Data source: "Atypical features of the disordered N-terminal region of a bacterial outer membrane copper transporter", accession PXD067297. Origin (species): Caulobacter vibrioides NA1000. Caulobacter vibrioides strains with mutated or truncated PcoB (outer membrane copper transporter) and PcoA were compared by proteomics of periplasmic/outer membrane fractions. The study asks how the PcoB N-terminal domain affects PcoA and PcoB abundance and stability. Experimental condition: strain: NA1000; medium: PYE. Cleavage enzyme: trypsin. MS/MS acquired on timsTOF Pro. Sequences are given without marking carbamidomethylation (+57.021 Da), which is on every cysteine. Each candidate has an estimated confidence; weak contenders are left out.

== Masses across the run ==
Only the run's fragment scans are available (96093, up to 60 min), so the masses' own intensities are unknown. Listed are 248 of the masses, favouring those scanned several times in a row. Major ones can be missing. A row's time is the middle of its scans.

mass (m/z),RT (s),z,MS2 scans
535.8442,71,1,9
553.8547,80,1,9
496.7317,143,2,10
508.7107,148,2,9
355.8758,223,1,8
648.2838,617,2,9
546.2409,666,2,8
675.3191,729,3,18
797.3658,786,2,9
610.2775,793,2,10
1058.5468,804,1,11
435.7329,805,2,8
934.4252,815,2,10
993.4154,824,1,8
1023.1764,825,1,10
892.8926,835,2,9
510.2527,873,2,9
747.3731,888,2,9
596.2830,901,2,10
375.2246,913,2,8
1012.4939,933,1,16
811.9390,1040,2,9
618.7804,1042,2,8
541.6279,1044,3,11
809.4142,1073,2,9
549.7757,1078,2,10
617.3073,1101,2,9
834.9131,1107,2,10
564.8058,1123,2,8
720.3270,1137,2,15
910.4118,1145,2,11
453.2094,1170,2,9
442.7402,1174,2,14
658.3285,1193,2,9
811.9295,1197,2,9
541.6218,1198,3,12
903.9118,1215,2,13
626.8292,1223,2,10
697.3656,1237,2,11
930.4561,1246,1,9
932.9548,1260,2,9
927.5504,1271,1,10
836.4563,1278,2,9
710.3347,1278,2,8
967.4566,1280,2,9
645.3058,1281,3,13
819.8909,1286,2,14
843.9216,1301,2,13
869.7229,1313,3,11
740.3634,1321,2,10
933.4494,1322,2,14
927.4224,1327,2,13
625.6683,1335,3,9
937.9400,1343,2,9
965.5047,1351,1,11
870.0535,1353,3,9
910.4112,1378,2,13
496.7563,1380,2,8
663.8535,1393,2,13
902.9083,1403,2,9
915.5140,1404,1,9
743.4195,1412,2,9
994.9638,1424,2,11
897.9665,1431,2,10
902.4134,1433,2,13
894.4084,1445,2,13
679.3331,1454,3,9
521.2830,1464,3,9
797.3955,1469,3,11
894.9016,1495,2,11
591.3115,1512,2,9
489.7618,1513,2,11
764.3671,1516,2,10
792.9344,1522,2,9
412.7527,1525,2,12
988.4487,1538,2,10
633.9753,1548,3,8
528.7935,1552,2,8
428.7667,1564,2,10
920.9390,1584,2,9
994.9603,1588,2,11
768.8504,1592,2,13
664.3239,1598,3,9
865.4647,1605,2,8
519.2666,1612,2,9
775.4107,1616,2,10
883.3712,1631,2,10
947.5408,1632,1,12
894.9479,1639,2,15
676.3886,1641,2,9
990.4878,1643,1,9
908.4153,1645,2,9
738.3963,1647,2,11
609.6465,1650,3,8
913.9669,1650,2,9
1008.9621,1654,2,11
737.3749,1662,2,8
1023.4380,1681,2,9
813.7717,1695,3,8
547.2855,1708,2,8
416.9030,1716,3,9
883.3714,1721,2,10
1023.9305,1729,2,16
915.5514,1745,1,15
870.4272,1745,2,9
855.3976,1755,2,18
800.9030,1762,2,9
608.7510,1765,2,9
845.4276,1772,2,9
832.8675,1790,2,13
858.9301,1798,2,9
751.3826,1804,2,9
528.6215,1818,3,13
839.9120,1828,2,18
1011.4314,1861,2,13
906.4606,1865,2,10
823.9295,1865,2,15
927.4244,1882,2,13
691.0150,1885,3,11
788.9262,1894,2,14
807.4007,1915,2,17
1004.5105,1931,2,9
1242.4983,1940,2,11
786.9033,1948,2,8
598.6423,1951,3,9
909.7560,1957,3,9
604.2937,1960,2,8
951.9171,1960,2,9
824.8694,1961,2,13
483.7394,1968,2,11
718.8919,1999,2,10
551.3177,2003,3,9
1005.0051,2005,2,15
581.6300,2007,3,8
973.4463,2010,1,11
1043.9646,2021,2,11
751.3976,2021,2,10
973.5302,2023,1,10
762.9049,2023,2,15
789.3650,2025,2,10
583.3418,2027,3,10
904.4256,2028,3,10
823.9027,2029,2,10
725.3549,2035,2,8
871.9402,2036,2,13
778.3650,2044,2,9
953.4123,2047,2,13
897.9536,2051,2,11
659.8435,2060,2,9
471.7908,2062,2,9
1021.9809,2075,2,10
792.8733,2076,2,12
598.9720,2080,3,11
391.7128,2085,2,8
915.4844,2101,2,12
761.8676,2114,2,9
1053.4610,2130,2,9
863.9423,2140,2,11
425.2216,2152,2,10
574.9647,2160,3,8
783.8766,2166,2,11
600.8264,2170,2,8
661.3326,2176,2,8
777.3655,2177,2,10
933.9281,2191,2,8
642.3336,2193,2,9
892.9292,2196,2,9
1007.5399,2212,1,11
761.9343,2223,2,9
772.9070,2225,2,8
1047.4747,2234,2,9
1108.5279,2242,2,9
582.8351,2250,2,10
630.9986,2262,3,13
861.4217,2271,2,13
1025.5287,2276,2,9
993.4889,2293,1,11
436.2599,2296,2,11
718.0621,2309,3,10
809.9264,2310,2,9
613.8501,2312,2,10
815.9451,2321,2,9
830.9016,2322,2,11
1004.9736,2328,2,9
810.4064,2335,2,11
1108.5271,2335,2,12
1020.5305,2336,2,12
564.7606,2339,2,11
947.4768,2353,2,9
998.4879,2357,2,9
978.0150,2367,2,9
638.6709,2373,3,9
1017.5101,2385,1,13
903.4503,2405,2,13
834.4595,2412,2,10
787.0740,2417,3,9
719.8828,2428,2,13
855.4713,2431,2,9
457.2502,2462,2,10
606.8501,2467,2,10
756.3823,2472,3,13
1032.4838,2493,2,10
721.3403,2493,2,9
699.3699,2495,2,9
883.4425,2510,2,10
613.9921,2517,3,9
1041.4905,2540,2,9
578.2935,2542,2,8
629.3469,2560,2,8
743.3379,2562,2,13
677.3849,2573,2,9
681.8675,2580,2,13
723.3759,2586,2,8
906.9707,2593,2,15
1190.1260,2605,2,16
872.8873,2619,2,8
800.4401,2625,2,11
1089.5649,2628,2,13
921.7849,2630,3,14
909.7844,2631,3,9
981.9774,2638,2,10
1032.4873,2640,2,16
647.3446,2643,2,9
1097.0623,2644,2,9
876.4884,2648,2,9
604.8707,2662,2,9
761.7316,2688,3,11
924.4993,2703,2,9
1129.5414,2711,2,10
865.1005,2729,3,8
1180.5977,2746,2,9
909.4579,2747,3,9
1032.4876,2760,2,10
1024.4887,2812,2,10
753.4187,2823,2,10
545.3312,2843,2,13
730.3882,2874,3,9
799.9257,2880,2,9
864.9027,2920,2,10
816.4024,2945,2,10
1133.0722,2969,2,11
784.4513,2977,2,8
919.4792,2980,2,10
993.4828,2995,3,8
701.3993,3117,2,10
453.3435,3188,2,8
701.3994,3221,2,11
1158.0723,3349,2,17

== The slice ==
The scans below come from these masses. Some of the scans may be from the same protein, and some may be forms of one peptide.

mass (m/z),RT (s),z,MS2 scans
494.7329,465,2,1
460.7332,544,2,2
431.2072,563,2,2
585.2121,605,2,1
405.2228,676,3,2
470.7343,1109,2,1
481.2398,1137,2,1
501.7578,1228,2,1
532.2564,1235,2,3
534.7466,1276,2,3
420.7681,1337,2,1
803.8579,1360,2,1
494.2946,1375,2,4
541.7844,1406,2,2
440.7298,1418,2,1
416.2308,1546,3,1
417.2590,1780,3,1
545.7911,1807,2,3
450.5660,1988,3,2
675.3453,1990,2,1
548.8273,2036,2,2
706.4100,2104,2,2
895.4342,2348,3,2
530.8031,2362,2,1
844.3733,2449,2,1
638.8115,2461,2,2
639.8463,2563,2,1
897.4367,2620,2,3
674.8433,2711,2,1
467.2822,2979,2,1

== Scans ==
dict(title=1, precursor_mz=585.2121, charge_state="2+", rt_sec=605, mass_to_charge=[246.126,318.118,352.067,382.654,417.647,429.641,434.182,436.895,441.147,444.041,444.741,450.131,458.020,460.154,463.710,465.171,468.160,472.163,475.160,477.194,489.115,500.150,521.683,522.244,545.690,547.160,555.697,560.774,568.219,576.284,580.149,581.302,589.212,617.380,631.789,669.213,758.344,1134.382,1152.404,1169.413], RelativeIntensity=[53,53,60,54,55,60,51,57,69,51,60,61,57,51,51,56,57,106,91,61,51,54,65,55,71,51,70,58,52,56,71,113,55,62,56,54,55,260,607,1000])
Annotated peaks: nothing assigned
Assignment: unassigned

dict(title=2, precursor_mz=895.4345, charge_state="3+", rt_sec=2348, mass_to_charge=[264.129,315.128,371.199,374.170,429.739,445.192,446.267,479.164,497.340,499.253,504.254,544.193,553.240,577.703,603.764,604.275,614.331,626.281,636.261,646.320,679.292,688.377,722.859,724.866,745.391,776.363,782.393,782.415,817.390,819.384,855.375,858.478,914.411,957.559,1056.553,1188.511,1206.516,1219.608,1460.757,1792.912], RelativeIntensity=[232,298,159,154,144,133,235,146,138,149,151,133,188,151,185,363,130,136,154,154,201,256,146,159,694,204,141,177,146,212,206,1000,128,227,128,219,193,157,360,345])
Annotated peaks:
ion	m/z
y4+	446.267
y6+	688.377
y7+	745.391
y8+	858.478
y8++	429.739
y9+	957.559
y13+	1460.757
b12-H2O+	1206.516
EGQ internal	315.128
Assignment: FEGQDTGSSLTTPDQYVIGNQTIGR
Reliability: 0.90
Protein: Heme:hemopexin-binding protein (CCNA_00639, A0A0H3C583)

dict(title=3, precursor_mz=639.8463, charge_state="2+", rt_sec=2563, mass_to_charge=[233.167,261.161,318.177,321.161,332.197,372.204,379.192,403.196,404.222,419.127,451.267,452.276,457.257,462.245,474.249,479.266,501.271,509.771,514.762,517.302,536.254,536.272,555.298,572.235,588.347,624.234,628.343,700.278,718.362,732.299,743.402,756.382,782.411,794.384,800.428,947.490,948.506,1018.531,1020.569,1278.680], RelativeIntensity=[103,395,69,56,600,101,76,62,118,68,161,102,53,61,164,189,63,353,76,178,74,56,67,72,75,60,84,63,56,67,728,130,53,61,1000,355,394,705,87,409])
Annotated peaks:
ion	m/z
y3+	404.222
y4+	517.302
y6+	743.402
y6++	372.204
y7+	800.428
y8+	947.490
y8++	474.249
y9+	1018.531
y9++	509.771
b2+	261.161
b3+	332.197
b4+	479.266
y5-H2O+	628.343
y7-H2O+	782.411
a2+	233.167
a4+	451.267
precursor+	1278.680
Assignment: LFAFGPEITQR
Reliability: 0.99
Protein: M14 peptidase-family protein (CCNA_01036, A0A0H3C6B8)

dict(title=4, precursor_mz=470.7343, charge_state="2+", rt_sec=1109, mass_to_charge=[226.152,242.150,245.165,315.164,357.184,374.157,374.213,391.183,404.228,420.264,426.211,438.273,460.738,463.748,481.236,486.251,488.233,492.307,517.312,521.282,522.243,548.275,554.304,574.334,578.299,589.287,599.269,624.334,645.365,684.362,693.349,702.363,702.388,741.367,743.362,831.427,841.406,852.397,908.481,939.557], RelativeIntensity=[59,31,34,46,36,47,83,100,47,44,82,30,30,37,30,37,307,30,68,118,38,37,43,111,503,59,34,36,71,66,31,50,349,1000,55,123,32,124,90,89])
Annotated peaks:
ion	m/z
y3+	374.213
y4+	521.282
y5+	578.299
y6+	741.367
y3-NH3+	357.184
y7-NH3+	852.397
Assignment: AQYGFQAR
Reliability: 0.99
Protein: Heme:hemopexin-binding protein (CCNA_00639, A0A0H3C583)

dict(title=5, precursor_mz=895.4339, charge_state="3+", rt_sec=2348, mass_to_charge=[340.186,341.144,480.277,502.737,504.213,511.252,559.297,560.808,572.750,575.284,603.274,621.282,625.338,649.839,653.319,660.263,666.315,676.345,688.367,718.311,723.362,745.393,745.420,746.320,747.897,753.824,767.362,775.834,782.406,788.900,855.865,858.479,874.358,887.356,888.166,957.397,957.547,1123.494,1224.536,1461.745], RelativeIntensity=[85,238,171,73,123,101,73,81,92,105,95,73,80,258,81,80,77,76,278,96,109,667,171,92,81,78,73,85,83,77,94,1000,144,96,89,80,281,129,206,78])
Same precursor as scan 2 and at about the same time. Recurring here: that scan's y6+, y7+, y8+ and y9+.
Annotated peaks:
ion	m/z
y6+	688.367
y7+	745.393
y8+	858.479
y9+	957.547
y10++	560.808
b11+	1123.494
b12+	1224.536
b6-H2O+	660.263
PDQ internal	341.144
PDQYV internal	603.274
Assignment: FEGQDTGSSLTTPDQYVIGNQTIGR
Reliability: 0.90
Protein: Heme:hemopexin-binding protein (CCNA_00639, A0A0H3C583)

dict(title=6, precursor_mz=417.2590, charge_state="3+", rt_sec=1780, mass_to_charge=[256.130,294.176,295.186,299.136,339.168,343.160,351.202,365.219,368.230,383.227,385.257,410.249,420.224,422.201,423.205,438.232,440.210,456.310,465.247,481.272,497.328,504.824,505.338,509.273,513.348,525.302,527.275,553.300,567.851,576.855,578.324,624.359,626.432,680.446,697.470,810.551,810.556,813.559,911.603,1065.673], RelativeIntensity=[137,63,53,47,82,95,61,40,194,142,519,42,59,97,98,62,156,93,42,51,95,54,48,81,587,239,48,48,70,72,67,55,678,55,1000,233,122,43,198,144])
Annotated peaks:
ion	m/z
y3+	385.257
y4+	513.348
y5+	626.432
y6+	697.470
y7+	810.556
y8+	911.603
y8++	456.310
y9++	504.824
y10+	1065.673
y11++	576.855
b4+	339.168
b5+	440.210
b6+	553.300
y3-NH3+	368.230
y6-NH3+	680.446
y11-H2O++	567.851
b5-H2O+	422.201
a6+	525.302
GPT internal	256.130
SGPT internal	343.160
PTIA internal	383.227
Assignment: PSGPTIALKPIR
Reliability: 0.99
Protein: M14 peptidase-family protein (CCNA_01036, A0A0H3C6B8)

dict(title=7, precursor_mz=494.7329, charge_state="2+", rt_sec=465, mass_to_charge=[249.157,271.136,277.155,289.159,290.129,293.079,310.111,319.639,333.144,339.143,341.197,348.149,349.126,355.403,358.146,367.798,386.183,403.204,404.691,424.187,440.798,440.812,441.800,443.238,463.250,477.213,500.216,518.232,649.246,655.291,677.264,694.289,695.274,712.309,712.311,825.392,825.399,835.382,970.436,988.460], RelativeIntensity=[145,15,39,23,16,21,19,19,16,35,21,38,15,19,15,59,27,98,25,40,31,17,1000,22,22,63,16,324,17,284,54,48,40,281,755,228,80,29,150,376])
Annotated peaks:
ion	m/z
y2+	289.159
y3+	403.204
y4+	518.232
y5+	655.291
y6+	712.311
y7+	825.399
b2+	277.155
y5-NH3++	319.639
y6-NH3++	348.149
y7-NH3++	404.691
a2+	249.157
precursor+	988.460
Assignment: YIGHDNNR
Reliability: 0.99
Protein: M14 peptidase-family protein (CCNA_01036, A0A0H3C6B8)

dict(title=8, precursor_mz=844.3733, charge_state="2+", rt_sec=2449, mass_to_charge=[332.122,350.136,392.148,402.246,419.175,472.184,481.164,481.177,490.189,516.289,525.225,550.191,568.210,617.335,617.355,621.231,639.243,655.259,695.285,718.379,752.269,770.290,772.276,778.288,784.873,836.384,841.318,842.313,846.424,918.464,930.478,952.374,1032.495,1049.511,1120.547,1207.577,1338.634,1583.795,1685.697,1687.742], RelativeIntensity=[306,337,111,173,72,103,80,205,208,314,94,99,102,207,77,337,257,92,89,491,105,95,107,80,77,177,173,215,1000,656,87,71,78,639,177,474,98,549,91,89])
Annotated peaks:
ion	m/z
y3+	402.246
y4+	516.289
y5+	617.335
y6+	718.379
y8+	918.464
y9+	1049.511
y10+	1120.547
y11+	1207.577
y12+	1338.634
b3+	350.136
b4+	481.177
b5+	568.210
b6+	639.243
b7+	770.290
b8+	841.318
y9-NH3+	1032.495
b3-H2O+	332.122
b5-H2O+	550.191
b6-H2O+	621.231
b7-H2O+	752.269
precursor+	1687.742
Assignment: DSFMSAMAETTNINR
Reliability: 0.99
Protein: M14 peptidase-family protein (CCNA_01036, A0A0H3C6B8)

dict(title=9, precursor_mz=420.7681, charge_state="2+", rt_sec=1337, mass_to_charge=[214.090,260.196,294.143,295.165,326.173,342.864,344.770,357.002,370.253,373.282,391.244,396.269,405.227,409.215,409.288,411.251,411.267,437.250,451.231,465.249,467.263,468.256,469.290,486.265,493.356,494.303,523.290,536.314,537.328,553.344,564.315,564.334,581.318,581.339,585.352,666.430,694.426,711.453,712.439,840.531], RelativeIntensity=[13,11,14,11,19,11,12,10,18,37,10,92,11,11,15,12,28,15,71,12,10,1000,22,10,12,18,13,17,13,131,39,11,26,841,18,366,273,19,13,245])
Annotated peaks:
ion	m/z
y2+	260.196
y3+	373.282
y5+	585.352
b4+	468.256
b5+	581.339
b6+	694.426
y6-H2O+	666.430
b4-NH3+	451.231
b5-NH3+	564.315
a5+	553.344
precursor+	840.531
PDL internal	326.173
Assignment: RVPDLIK
Reliability: 0.95
Protein: M14 peptidase-family protein (CCNA_01036, A0A0H3C6B8)

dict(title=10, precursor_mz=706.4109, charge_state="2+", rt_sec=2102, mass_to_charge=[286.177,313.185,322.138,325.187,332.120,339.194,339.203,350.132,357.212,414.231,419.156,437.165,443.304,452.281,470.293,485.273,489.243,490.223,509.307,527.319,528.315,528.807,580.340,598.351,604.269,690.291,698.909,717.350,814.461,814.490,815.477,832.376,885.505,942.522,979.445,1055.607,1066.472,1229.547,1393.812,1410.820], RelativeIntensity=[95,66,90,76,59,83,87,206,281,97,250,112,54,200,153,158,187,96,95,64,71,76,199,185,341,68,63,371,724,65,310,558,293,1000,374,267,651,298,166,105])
Annotated peaks:
ion	m/z
y8+	814.461
y9+	885.505
y10+	942.522
y11+	1055.607
y11++	528.315
b3+	286.177
b4+	357.212
b5+	470.293
b6+	527.319
b7+	598.351
b4-H2O+	339.203
b5-H2O+	452.281
b6-H2O+	509.307
b7-H2O+	580.340
ALGA internal	313.185
GAPV internal	325.187
Assignment: LATALGAPVEVATAK
Reliability: 0.90
Protein: M14 peptidase-family protein (CCNA_01036, A0A0H3C6B8)

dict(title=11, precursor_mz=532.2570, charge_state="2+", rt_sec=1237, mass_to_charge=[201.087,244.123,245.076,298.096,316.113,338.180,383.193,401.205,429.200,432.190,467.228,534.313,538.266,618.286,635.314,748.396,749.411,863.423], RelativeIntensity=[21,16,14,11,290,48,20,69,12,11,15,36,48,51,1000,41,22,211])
Annotated peaks:
ion	m/z
y2+	338.180
y3+	467.228
y4+	538.266
y5+	635.314
y6+	748.396
y7+	863.423
b2+	201.087
b3+	316.113
b4+	429.200
y5-NH3+	618.286
a4+	401.205
ED internal	245.076
Assignment: AEDIPAEYR
Reliability: 0.99
Protein: M14 peptidase-family protein (CCNA_01036, A0A0H3C6B8)

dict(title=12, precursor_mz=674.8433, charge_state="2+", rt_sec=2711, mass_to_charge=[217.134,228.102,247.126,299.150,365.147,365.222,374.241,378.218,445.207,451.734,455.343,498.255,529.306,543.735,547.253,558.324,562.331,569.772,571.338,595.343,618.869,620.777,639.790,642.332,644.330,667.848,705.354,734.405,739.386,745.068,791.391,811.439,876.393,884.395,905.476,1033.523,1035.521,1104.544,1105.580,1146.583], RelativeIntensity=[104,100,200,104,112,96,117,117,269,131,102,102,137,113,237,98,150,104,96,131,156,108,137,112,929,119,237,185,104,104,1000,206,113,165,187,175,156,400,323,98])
Annotated peaks:
ion	m/z
y6+	644.330
y7+	791.391
y9+	1033.523
y10+	1104.544
b4+	445.207
b6+	705.354
a2+	217.134
Assignment: LMAELFPDVADK
Reliability: 0.90
Protein: TetR-family transcriptional regulator (CCNA_02745, A0A0H3CBC7)

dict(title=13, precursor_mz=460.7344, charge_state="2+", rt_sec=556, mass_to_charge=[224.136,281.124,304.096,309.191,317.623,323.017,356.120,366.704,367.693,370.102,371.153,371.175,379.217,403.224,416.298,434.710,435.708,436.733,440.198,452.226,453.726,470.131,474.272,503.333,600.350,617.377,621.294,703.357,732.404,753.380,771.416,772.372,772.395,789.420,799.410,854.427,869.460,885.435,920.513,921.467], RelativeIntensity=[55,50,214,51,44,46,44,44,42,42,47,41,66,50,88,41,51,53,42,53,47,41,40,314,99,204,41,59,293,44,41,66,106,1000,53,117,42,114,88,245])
Annotated peaks:
ion	m/z
y3+	416.298
y4+	503.333
y5+	617.377
y5++	309.191
y6+	732.404
y6++	366.704
y7+	789.420
b3+	304.096
y5-NH3+	600.350
y7-H2O+	771.416
y7-NH3+	772.395
precursor-NH3++	452.226
Assignment: MGDNSIKR
Reliability: 0.99
Protein: M14 peptidase-family protein (CCNA_01036, A0A0H3C6B8)

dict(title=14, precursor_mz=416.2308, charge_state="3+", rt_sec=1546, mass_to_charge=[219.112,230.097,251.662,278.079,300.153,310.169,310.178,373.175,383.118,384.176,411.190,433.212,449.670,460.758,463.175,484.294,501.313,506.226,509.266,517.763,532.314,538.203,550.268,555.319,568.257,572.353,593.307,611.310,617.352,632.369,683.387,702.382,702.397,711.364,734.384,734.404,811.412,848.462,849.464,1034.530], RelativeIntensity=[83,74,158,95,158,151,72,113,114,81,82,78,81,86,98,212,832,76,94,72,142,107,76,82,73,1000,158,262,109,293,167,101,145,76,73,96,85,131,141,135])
Annotated peaks:
ion	m/z
y4+	501.313
y5+	572.353
y7+	848.462
y9+	1034.530
y9++	517.763
y4-NH3+	484.294
y5-NH3+	555.319
y6-H2O+	683.387
b3-H2O+	310.178
AF internal	219.112
LDA internal	300.153
y7+ M+1	849.464
Assignment: VLDAFEAPTKR
Reliability: 0.90
Protein: M14 peptidase-family protein (CCNA_01036, A0A0H3C6B8)

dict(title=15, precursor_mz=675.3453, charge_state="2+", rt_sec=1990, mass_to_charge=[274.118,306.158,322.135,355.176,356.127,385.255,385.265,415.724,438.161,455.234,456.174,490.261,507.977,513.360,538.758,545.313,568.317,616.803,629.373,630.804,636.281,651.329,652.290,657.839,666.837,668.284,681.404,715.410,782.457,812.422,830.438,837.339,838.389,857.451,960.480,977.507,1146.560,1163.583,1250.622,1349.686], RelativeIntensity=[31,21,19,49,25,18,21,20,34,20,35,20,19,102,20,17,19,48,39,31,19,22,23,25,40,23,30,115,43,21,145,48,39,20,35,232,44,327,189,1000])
Annotated peaks:
ion	m/z
y3+	385.255
y4+	513.360
y6+	715.410
y7+	830.438
y7++	415.724
y8+	977.507
y9+	1163.583
y10+	1250.622
b7+	837.339
y7-H2O+	812.422
y8-NH3+	960.480
y9-NH3+	1146.560
y10-H2O++	616.803
b3-H2O+	355.176
precursor-NH3++	666.837
precursor+	1349.686
SW internal	274.118
Assignment: VSWFDSDKPLR
Reliability: 0.99
Protein: M14 peptidase-family protein (CCNA_01036, A0A0H3C6B8)

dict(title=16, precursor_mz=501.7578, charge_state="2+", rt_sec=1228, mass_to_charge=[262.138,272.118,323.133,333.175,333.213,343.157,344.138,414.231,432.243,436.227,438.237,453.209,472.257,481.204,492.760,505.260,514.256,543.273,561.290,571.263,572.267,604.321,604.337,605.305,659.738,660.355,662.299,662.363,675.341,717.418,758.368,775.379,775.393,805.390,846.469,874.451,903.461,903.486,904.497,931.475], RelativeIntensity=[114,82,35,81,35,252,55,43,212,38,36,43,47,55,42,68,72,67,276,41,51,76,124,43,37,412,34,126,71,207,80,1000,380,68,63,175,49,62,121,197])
Annotated peaks:
ion	m/z
y2+	262.138
y3+	333.175
y4+	432.243
y5+	561.290
y6+	660.355
y7+	775.379
y8+	874.451
y9+	931.475
b4+	343.157
b6+	571.263
y4-H2O+	414.231
y5-H2O+	543.273
y7-NH3+	758.368
precursor-H2O++	492.760
Assignment: AGVDVEVADK
Reliability: 0.99
Protein: M14 peptidase-family protein (CCNA_01036, A0A0H3C6B8)

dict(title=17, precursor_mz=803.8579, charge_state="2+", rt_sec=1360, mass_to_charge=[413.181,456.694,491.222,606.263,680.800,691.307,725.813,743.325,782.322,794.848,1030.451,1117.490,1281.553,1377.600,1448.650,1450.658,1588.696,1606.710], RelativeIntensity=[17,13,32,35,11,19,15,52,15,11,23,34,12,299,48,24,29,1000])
Annotated peaks:
ion	m/z
y5+	606.263
y6+	743.325
y8+	1030.451
y9+	1117.490
y11+	1377.600
y12+	1448.650
y7-NH3++	456.694
y11-NH3++	680.800
precursor-H2O++	794.848
precursor+	1606.710
Assignment: SAAPYSTWHNGMER
Reliability: 0.90
Protein: M14 peptidase-family protein (CCNA_01036, A0A0H3C6B8)

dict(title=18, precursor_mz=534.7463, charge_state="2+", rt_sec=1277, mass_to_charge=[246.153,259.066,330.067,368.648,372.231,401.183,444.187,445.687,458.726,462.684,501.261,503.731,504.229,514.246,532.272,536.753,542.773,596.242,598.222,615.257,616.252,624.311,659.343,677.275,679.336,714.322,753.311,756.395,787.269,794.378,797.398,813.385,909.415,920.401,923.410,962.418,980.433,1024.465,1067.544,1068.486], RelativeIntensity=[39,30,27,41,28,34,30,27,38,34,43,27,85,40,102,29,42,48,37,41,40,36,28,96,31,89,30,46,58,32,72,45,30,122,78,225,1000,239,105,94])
Annotated peaks: nothing assigned
Assignment: not identified

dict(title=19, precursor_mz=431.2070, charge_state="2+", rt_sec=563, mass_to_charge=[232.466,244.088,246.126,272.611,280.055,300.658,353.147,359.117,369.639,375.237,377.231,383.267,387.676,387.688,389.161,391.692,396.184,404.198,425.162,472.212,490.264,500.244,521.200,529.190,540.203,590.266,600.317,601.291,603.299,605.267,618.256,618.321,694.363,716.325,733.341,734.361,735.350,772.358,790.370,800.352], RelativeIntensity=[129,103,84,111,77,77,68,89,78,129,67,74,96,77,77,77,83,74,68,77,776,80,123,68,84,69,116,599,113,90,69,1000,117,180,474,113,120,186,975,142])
Annotated peaks:
ion	m/z
y3+	375.237
y4+	490.264
y5+	618.321
y6+	733.341
y7+	790.370
b3+	244.088
y5-H2O+	600.317
y5-NH3+	601.291
y5-H2O++	300.658
y6-NH3+	716.325
y7-H2O+	772.358
DQD internal	359.117
Assignment: AGDQDLSR
Reliability: 0.99
Protein: Heme:hemopexin-binding protein (CCNA_00639, A0A0H3C583)

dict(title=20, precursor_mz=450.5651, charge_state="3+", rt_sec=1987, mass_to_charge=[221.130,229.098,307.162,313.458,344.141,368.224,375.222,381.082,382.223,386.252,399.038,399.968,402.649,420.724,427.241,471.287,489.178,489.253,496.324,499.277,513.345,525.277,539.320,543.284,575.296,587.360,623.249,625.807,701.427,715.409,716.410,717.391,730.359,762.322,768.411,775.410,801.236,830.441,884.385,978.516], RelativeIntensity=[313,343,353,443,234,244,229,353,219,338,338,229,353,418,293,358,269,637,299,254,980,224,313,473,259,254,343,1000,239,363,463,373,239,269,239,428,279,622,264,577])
Annotated peaks:
ion	m/z
y4+	513.345
y6+	715.409
y7+	830.441
y8++	489.253
y10++	625.807
y3-NH3+	368.224
y4-NH3+	496.324
Assignment: VSWFDSDKPLR
Reliability: 0.99
Protein: M14 peptidase-family protein (CCNA_01036, A0A0H3C6B8)

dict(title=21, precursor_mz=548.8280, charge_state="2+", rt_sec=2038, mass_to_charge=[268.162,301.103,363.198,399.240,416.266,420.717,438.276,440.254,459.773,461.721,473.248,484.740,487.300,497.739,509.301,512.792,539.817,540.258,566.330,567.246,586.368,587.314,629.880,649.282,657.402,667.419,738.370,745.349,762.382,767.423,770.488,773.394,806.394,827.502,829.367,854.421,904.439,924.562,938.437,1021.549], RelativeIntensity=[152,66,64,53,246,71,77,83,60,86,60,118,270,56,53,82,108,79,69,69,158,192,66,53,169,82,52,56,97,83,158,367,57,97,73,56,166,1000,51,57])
Annotated peaks:
ion	m/z
y4+	416.266
y5+	487.300
y6+	586.368
y7+	657.402
y8+	770.488
y9+	827.502
y10+	924.562
b5+	440.254
y4-NH3+	399.240
precursor-H2O++	539.817
Assignment: ATPGLAVAGALR
Reliability: 0.99
Protein: Heme:hemopexin-binding protein (CCNA_00639, A0A0H3C583)

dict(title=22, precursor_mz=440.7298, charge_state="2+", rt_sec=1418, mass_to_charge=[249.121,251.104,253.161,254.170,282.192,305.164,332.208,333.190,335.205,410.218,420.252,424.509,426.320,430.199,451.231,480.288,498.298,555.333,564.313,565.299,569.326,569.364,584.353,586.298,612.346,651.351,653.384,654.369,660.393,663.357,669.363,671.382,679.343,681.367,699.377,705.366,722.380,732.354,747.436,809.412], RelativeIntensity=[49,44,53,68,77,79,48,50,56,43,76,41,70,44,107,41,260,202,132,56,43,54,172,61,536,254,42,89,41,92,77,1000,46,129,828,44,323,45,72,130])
Annotated peaks:
ion	m/z
y3+	451.231
y4+	564.313
y5+	651.351
y6+	722.380
y7+	809.412
y2-NH3+	305.164
y6-NH3+	705.366
Assignment: ASASLEFR
Reliability: 0.99
Protein: Heme:hemopexin-binding protein (CCNA_00639, A0A0H3C583)

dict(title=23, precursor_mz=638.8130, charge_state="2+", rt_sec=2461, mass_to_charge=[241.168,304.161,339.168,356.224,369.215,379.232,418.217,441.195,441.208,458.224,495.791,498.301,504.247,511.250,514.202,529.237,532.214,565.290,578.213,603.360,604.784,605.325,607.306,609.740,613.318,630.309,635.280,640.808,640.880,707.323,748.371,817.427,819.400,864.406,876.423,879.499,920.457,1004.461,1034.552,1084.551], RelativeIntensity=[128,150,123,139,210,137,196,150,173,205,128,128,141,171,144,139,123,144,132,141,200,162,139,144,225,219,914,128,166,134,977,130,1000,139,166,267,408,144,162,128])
Annotated peaks:
ion	m/z
y4+	504.247
y5+	635.280
y6+	748.371
y7+	819.400
y8+	920.457
b4+	458.224
b3-H2O+	339.168
b4-NH3+	441.195
b5-H2O+	511.250
precursor-NH3++	630.309
Assignment: NELTAIMEEAR
Reliability: 0.99
Protein: TetR-family transcriptional regulator (CCNA_02745, A0A0H3CBC7)

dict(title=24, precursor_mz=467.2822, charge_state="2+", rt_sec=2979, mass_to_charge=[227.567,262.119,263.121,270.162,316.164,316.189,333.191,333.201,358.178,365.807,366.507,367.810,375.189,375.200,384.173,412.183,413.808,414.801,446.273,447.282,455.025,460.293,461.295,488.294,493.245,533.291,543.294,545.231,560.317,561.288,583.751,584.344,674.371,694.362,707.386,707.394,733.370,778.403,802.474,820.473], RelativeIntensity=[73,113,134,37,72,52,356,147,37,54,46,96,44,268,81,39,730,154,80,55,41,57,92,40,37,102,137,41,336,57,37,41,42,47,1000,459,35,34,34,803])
Annotated peaks:
ion	m/z
y2+	333.191
y3+	446.273
y4+	560.317
y5+	707.386
y6+	820.473
b4+	488.294
y2-NH3+	316.164
y4-NH3+	543.294
b5-NH3+	584.344
a4+	460.293
FN internal	262.119
LFN internal	375.200
Assignment: LLFNIWK
Reliability: 0.99
Protein: M14 peptidase-family protein (CCNA_01036, A0A0H3C6B8)

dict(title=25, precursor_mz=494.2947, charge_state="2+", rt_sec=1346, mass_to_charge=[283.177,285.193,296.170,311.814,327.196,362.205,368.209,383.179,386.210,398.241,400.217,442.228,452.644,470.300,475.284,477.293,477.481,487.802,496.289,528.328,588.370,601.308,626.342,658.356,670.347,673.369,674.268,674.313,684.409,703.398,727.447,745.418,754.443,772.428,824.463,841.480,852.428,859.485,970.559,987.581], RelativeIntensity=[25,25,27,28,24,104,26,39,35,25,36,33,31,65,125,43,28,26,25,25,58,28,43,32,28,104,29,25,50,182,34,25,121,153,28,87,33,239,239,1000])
Annotated peaks:
ion	m/z
y4+	362.205
y5+	475.284
y6+	588.370
y7+	703.398
y9+	859.485
b3+	285.193
b4+	400.217
b8+	754.443
b9+	841.480
precursor+	987.581
Assignment: KGVDLLGASK
Reliability: 0.99
Protein: Heme:hemopexin-binding protein (CCNA_00639, A0A0H3C583)

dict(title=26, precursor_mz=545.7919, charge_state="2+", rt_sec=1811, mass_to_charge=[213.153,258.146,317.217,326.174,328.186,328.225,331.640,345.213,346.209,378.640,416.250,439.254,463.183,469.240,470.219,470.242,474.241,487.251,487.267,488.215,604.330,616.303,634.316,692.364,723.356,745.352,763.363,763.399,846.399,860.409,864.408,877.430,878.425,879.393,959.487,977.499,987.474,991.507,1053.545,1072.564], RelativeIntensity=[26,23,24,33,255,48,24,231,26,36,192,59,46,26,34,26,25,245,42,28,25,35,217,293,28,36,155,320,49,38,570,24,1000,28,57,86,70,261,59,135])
Against scan 14, this peptide measures about 156.10 Da lighter. Moved by the same mass: that scan's y4+ to 345.213 (y3+ here), y5+ to 416.250 (y4+ here), y7+ to 692.364 (y6+ here), y9+ to 878.425 (y8+ here).
Annotated peaks:
ion	m/z
y3+	345.213
y4+	416.250
y6+	692.364
y7+	763.399
y8+	878.425
y9+	991.507
b3+	328.186
y8-H2O+	860.409
y9-H2O++	487.251
DAFE internal	463.183
Assignment: VLDAFEAPTK
Reliability: 0.98
Protein: M14 peptidase-family protein (CCNA_01036, A0A0H3C6B8)
Probably mixed in: LLTEFPDQK, charge 2, m/z 545.79; its peaks: b3+ 328.225, b5+ 604.330, y5+ 634.316, y6+ 763.363, y7+ 864.408, y8+ 977.499

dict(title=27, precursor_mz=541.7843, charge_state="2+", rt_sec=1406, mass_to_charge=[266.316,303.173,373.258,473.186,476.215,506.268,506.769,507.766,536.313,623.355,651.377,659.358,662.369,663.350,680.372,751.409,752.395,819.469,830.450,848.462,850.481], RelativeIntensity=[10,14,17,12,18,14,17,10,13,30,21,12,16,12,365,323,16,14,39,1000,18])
Annotated peaks:
ion	m/z
y3+	373.258
y4+	536.313
y5+	623.355
y6+	680.372
y7+	751.409
y8+	848.462
y9++	506.268
y5-H2O++	303.173
y6-H2O+	662.369
y6-NH3+	663.350
y8-H2O+	830.450
PAGSY internal	476.215
y9++ M+1	506.769
Assignment: AYPAGSYVVR
Reliability: 0.99
Protein: M14 peptidase-family protein (CCNA_01036, A0A0H3C6B8)

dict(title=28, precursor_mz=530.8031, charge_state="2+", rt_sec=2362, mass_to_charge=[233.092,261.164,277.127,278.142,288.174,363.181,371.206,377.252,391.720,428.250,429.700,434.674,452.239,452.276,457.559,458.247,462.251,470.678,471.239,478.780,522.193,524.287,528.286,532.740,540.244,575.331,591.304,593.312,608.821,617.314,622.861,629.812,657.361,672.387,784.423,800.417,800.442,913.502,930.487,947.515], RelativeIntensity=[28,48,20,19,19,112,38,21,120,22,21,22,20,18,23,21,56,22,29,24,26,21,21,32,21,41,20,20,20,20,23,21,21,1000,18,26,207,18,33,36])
Annotated peaks:
ion	m/z
y3+	363.181
y4+	462.251
y5+	575.331
y5++	288.174
y6+	672.387
y7+	800.442
y8+	947.515
b2+	261.164
y8-NH3+	930.487
b3-H2O+	371.206
Assignment: IFQPLVGMR
Reliability: 0.99
Protein: Heme:hemopexin-binding protein (CCNA_00639, A0A0H3C583)

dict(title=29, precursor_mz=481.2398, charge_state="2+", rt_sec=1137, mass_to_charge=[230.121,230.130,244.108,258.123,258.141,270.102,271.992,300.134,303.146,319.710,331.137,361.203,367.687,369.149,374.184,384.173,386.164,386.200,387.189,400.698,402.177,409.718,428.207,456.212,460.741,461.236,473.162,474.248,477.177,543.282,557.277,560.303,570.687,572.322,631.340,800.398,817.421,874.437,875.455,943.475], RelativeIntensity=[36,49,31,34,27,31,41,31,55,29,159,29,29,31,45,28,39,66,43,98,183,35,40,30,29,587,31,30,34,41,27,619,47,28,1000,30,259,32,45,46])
Annotated peaks:
ion	m/z
y4+	461.236
y5+	560.303
y6+	631.340
y7+	817.421
y8+	874.437
b3+	331.137
b4+	402.177
y2-H2O+	258.141
y3-H2O+	386.200
y3-NH3+	387.189
y5-NH3+	543.282
y7-NH3+	800.398
y7-NH3++	400.698
a3+	303.146
a4+	374.184
WA-CO internal	230.130
GW internal	244.108
WA internal	258.123
Assignment: SGWAVGQEK
Reliability: 0.99
Protein: M14 peptidase-family protein (CCNA_01036, A0A0H3C6B8)

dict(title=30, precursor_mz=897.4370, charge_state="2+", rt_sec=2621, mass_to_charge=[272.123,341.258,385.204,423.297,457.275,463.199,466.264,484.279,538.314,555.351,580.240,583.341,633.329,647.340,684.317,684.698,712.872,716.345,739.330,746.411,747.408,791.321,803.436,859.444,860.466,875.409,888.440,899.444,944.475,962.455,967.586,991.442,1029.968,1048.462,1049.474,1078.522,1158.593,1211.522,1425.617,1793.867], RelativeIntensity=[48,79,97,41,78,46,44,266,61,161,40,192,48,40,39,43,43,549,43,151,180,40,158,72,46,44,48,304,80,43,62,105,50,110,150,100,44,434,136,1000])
Annotated peaks:
ion	m/z
y6+	716.345
y9+	991.442
y10+	1048.462
y11+	1211.522
y13+	1425.617
b5+	484.279
b6+	583.341
b7+	746.411
b8+	803.436
b11+	1078.522
b5-H2O+	466.264
a6+	555.351
precursor-H2O++	888.440
precursor+	1793.867
Assignment: VGLVDVYGGSMPSGWNR
Reliability: 0.90
Protein: M14 peptidase-family protein (CCNA_01036, A0A0H3C6B8)

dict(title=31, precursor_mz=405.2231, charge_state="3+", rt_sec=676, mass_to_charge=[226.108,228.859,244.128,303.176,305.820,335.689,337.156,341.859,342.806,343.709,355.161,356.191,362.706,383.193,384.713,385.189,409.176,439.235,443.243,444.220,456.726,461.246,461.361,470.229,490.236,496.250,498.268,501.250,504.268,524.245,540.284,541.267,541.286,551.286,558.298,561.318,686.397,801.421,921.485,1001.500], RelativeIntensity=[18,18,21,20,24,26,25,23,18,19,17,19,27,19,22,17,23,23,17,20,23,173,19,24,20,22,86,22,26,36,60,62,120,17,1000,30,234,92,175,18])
Annotated peaks:
ion	m/z
y3+	303.176
y5+	461.246
y6+	558.298
y7+	686.397
y8+	801.421
y10+	1001.500
y10++	501.250
y5-NH3+	444.220
y6-H2O+	540.284
y6-NH3+	541.267
y9-H2O++	456.726
DK internal	244.128
Assignment: LVAEDKPGTGAR
Reliability: 0.99
Protein: M14 peptidase-family protein (CCNA_01036, A0A0H3C6B8)

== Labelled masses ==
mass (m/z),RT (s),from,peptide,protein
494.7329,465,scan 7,YIGHDNNR,M14 peptidase-family protein (A0A0H3C6B8)
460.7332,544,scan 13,MGDNSIKR,M14 peptidase-family protein (A0A0H3C6B8)
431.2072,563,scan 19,AGDQDLSR,Heme:hemopexin-binding protein (A0A0H3C583)
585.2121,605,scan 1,unknown,-
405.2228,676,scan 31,LVAEDKPGTGAR,M14 peptidase-family protein (A0A0H3C6B8)
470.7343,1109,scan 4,AQYGFQAR,Heme:hemopexin-binding protein (A0A0H3C583)
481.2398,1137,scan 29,SGWAVGQEK,M14 peptidase-family protein (A0A0H3C6B8)
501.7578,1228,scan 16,AGVDVEVADK,M14 peptidase-family protein (A0A0H3C6B8)
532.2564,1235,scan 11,AEDIPAEYR,M14 peptidase-family protein (A0A0H3C6B8)
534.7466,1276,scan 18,unknown,-
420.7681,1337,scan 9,RVPDLIK,M14 peptidase-family protein (A0A0H3C6B8)
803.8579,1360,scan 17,SAAPYSTWHNGMER,M14 peptidase-family protein (A0A0H3C6B8)
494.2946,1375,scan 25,KGVDLLGASK,Heme:hemopexin-binding protein (A0A0H3C583)
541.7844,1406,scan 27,AYPAGSYVVR,M14 peptidase-family protein (A0A0H3C6B8)
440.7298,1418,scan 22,ASASLEFR,Heme:hemopexin-binding protein (A0A0H3C583)
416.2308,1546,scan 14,VLDAFEAPTKR,M14 peptidase-family protein (A0A0H3C6B8)
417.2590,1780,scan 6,PSGPTIALKPIR,M14 peptidase-family protein (A0A0H3C6B8)
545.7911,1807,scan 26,VLDAFEAPTK,M14 peptidase-family protein (A0A0H3C6B8)
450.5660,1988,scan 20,VSWFDSDKPLR,M14 peptidase-family protein (A0A0H3C6B8)
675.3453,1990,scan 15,VSWFDSDKPLR,M14 peptidase-family protein (A0A0H3C6B8)
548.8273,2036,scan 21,ATPGLAVAGALR,Heme:hemopexin-binding protein (A0A0H3C583)
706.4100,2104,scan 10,LATALGAPVEVATAK,M14 peptidase-family protein (A0A0H3C6B8)
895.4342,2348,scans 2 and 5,FEGQDTGSSLTTPDQYVIGNQTIGR,Heme:hemopexin-binding protein (A0A0H3C583)
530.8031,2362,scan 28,IFQPLVGMR,Heme:hemopexin-binding protein (A0A0H3C583)
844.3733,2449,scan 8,DSFMSAMAETTNINR,M14 peptidase-family protein (A0A0H3C6B8)
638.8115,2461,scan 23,NELTAIMEEAR,TetR-family transcriptional regulator (A0A0H3CBC7)
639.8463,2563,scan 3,LFAFGPEITQR,M14 peptidase-family protein (A0A0H3C6B8)
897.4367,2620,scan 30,VGLVDVYGGSMPSGWNR,M14 peptidase-family protein (A0A0H3C6B8)
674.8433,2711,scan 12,LMAELFPDVADK,TetR-family transcriptional regulator (A0A0H3CBC7)
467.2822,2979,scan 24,LLFNIWK,M14 peptidase-family protein (A0A0H3C6B8)

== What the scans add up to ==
- Scans 2, 4, 5, 19, 21, 22, 25 and 28: 7 peptides of Heme:hemopexin-binding protein (CCNA_00639, A0A0H3C583). These scans cover residues 132-140, 156-167, 233-240, 339-364 and 393-417 of its 541 residues.
- Scans 3, 6, 7, 8, 9, 10, 11, 13, 14, 15, 16, 17, 20, 24, 26, 27, 29, 30 and 31: 18 peptides of M14 peptidase-family protein (CCNA_01036, A0A0H3C6B8). These scans cover residues 235-257, 313-338, 411-425, 500-509, 517-526, 577-593, 679-707, 763-771, 805-819, 880-899 and 916-926 of its 949 residues.
- Scans 12 and 23: 2 peptides of TetR-family transcriptional regulator (CCNA_02745, A0A0H3CBC7). These scans cover residues 131-141 and 148-159 of its 213 residues.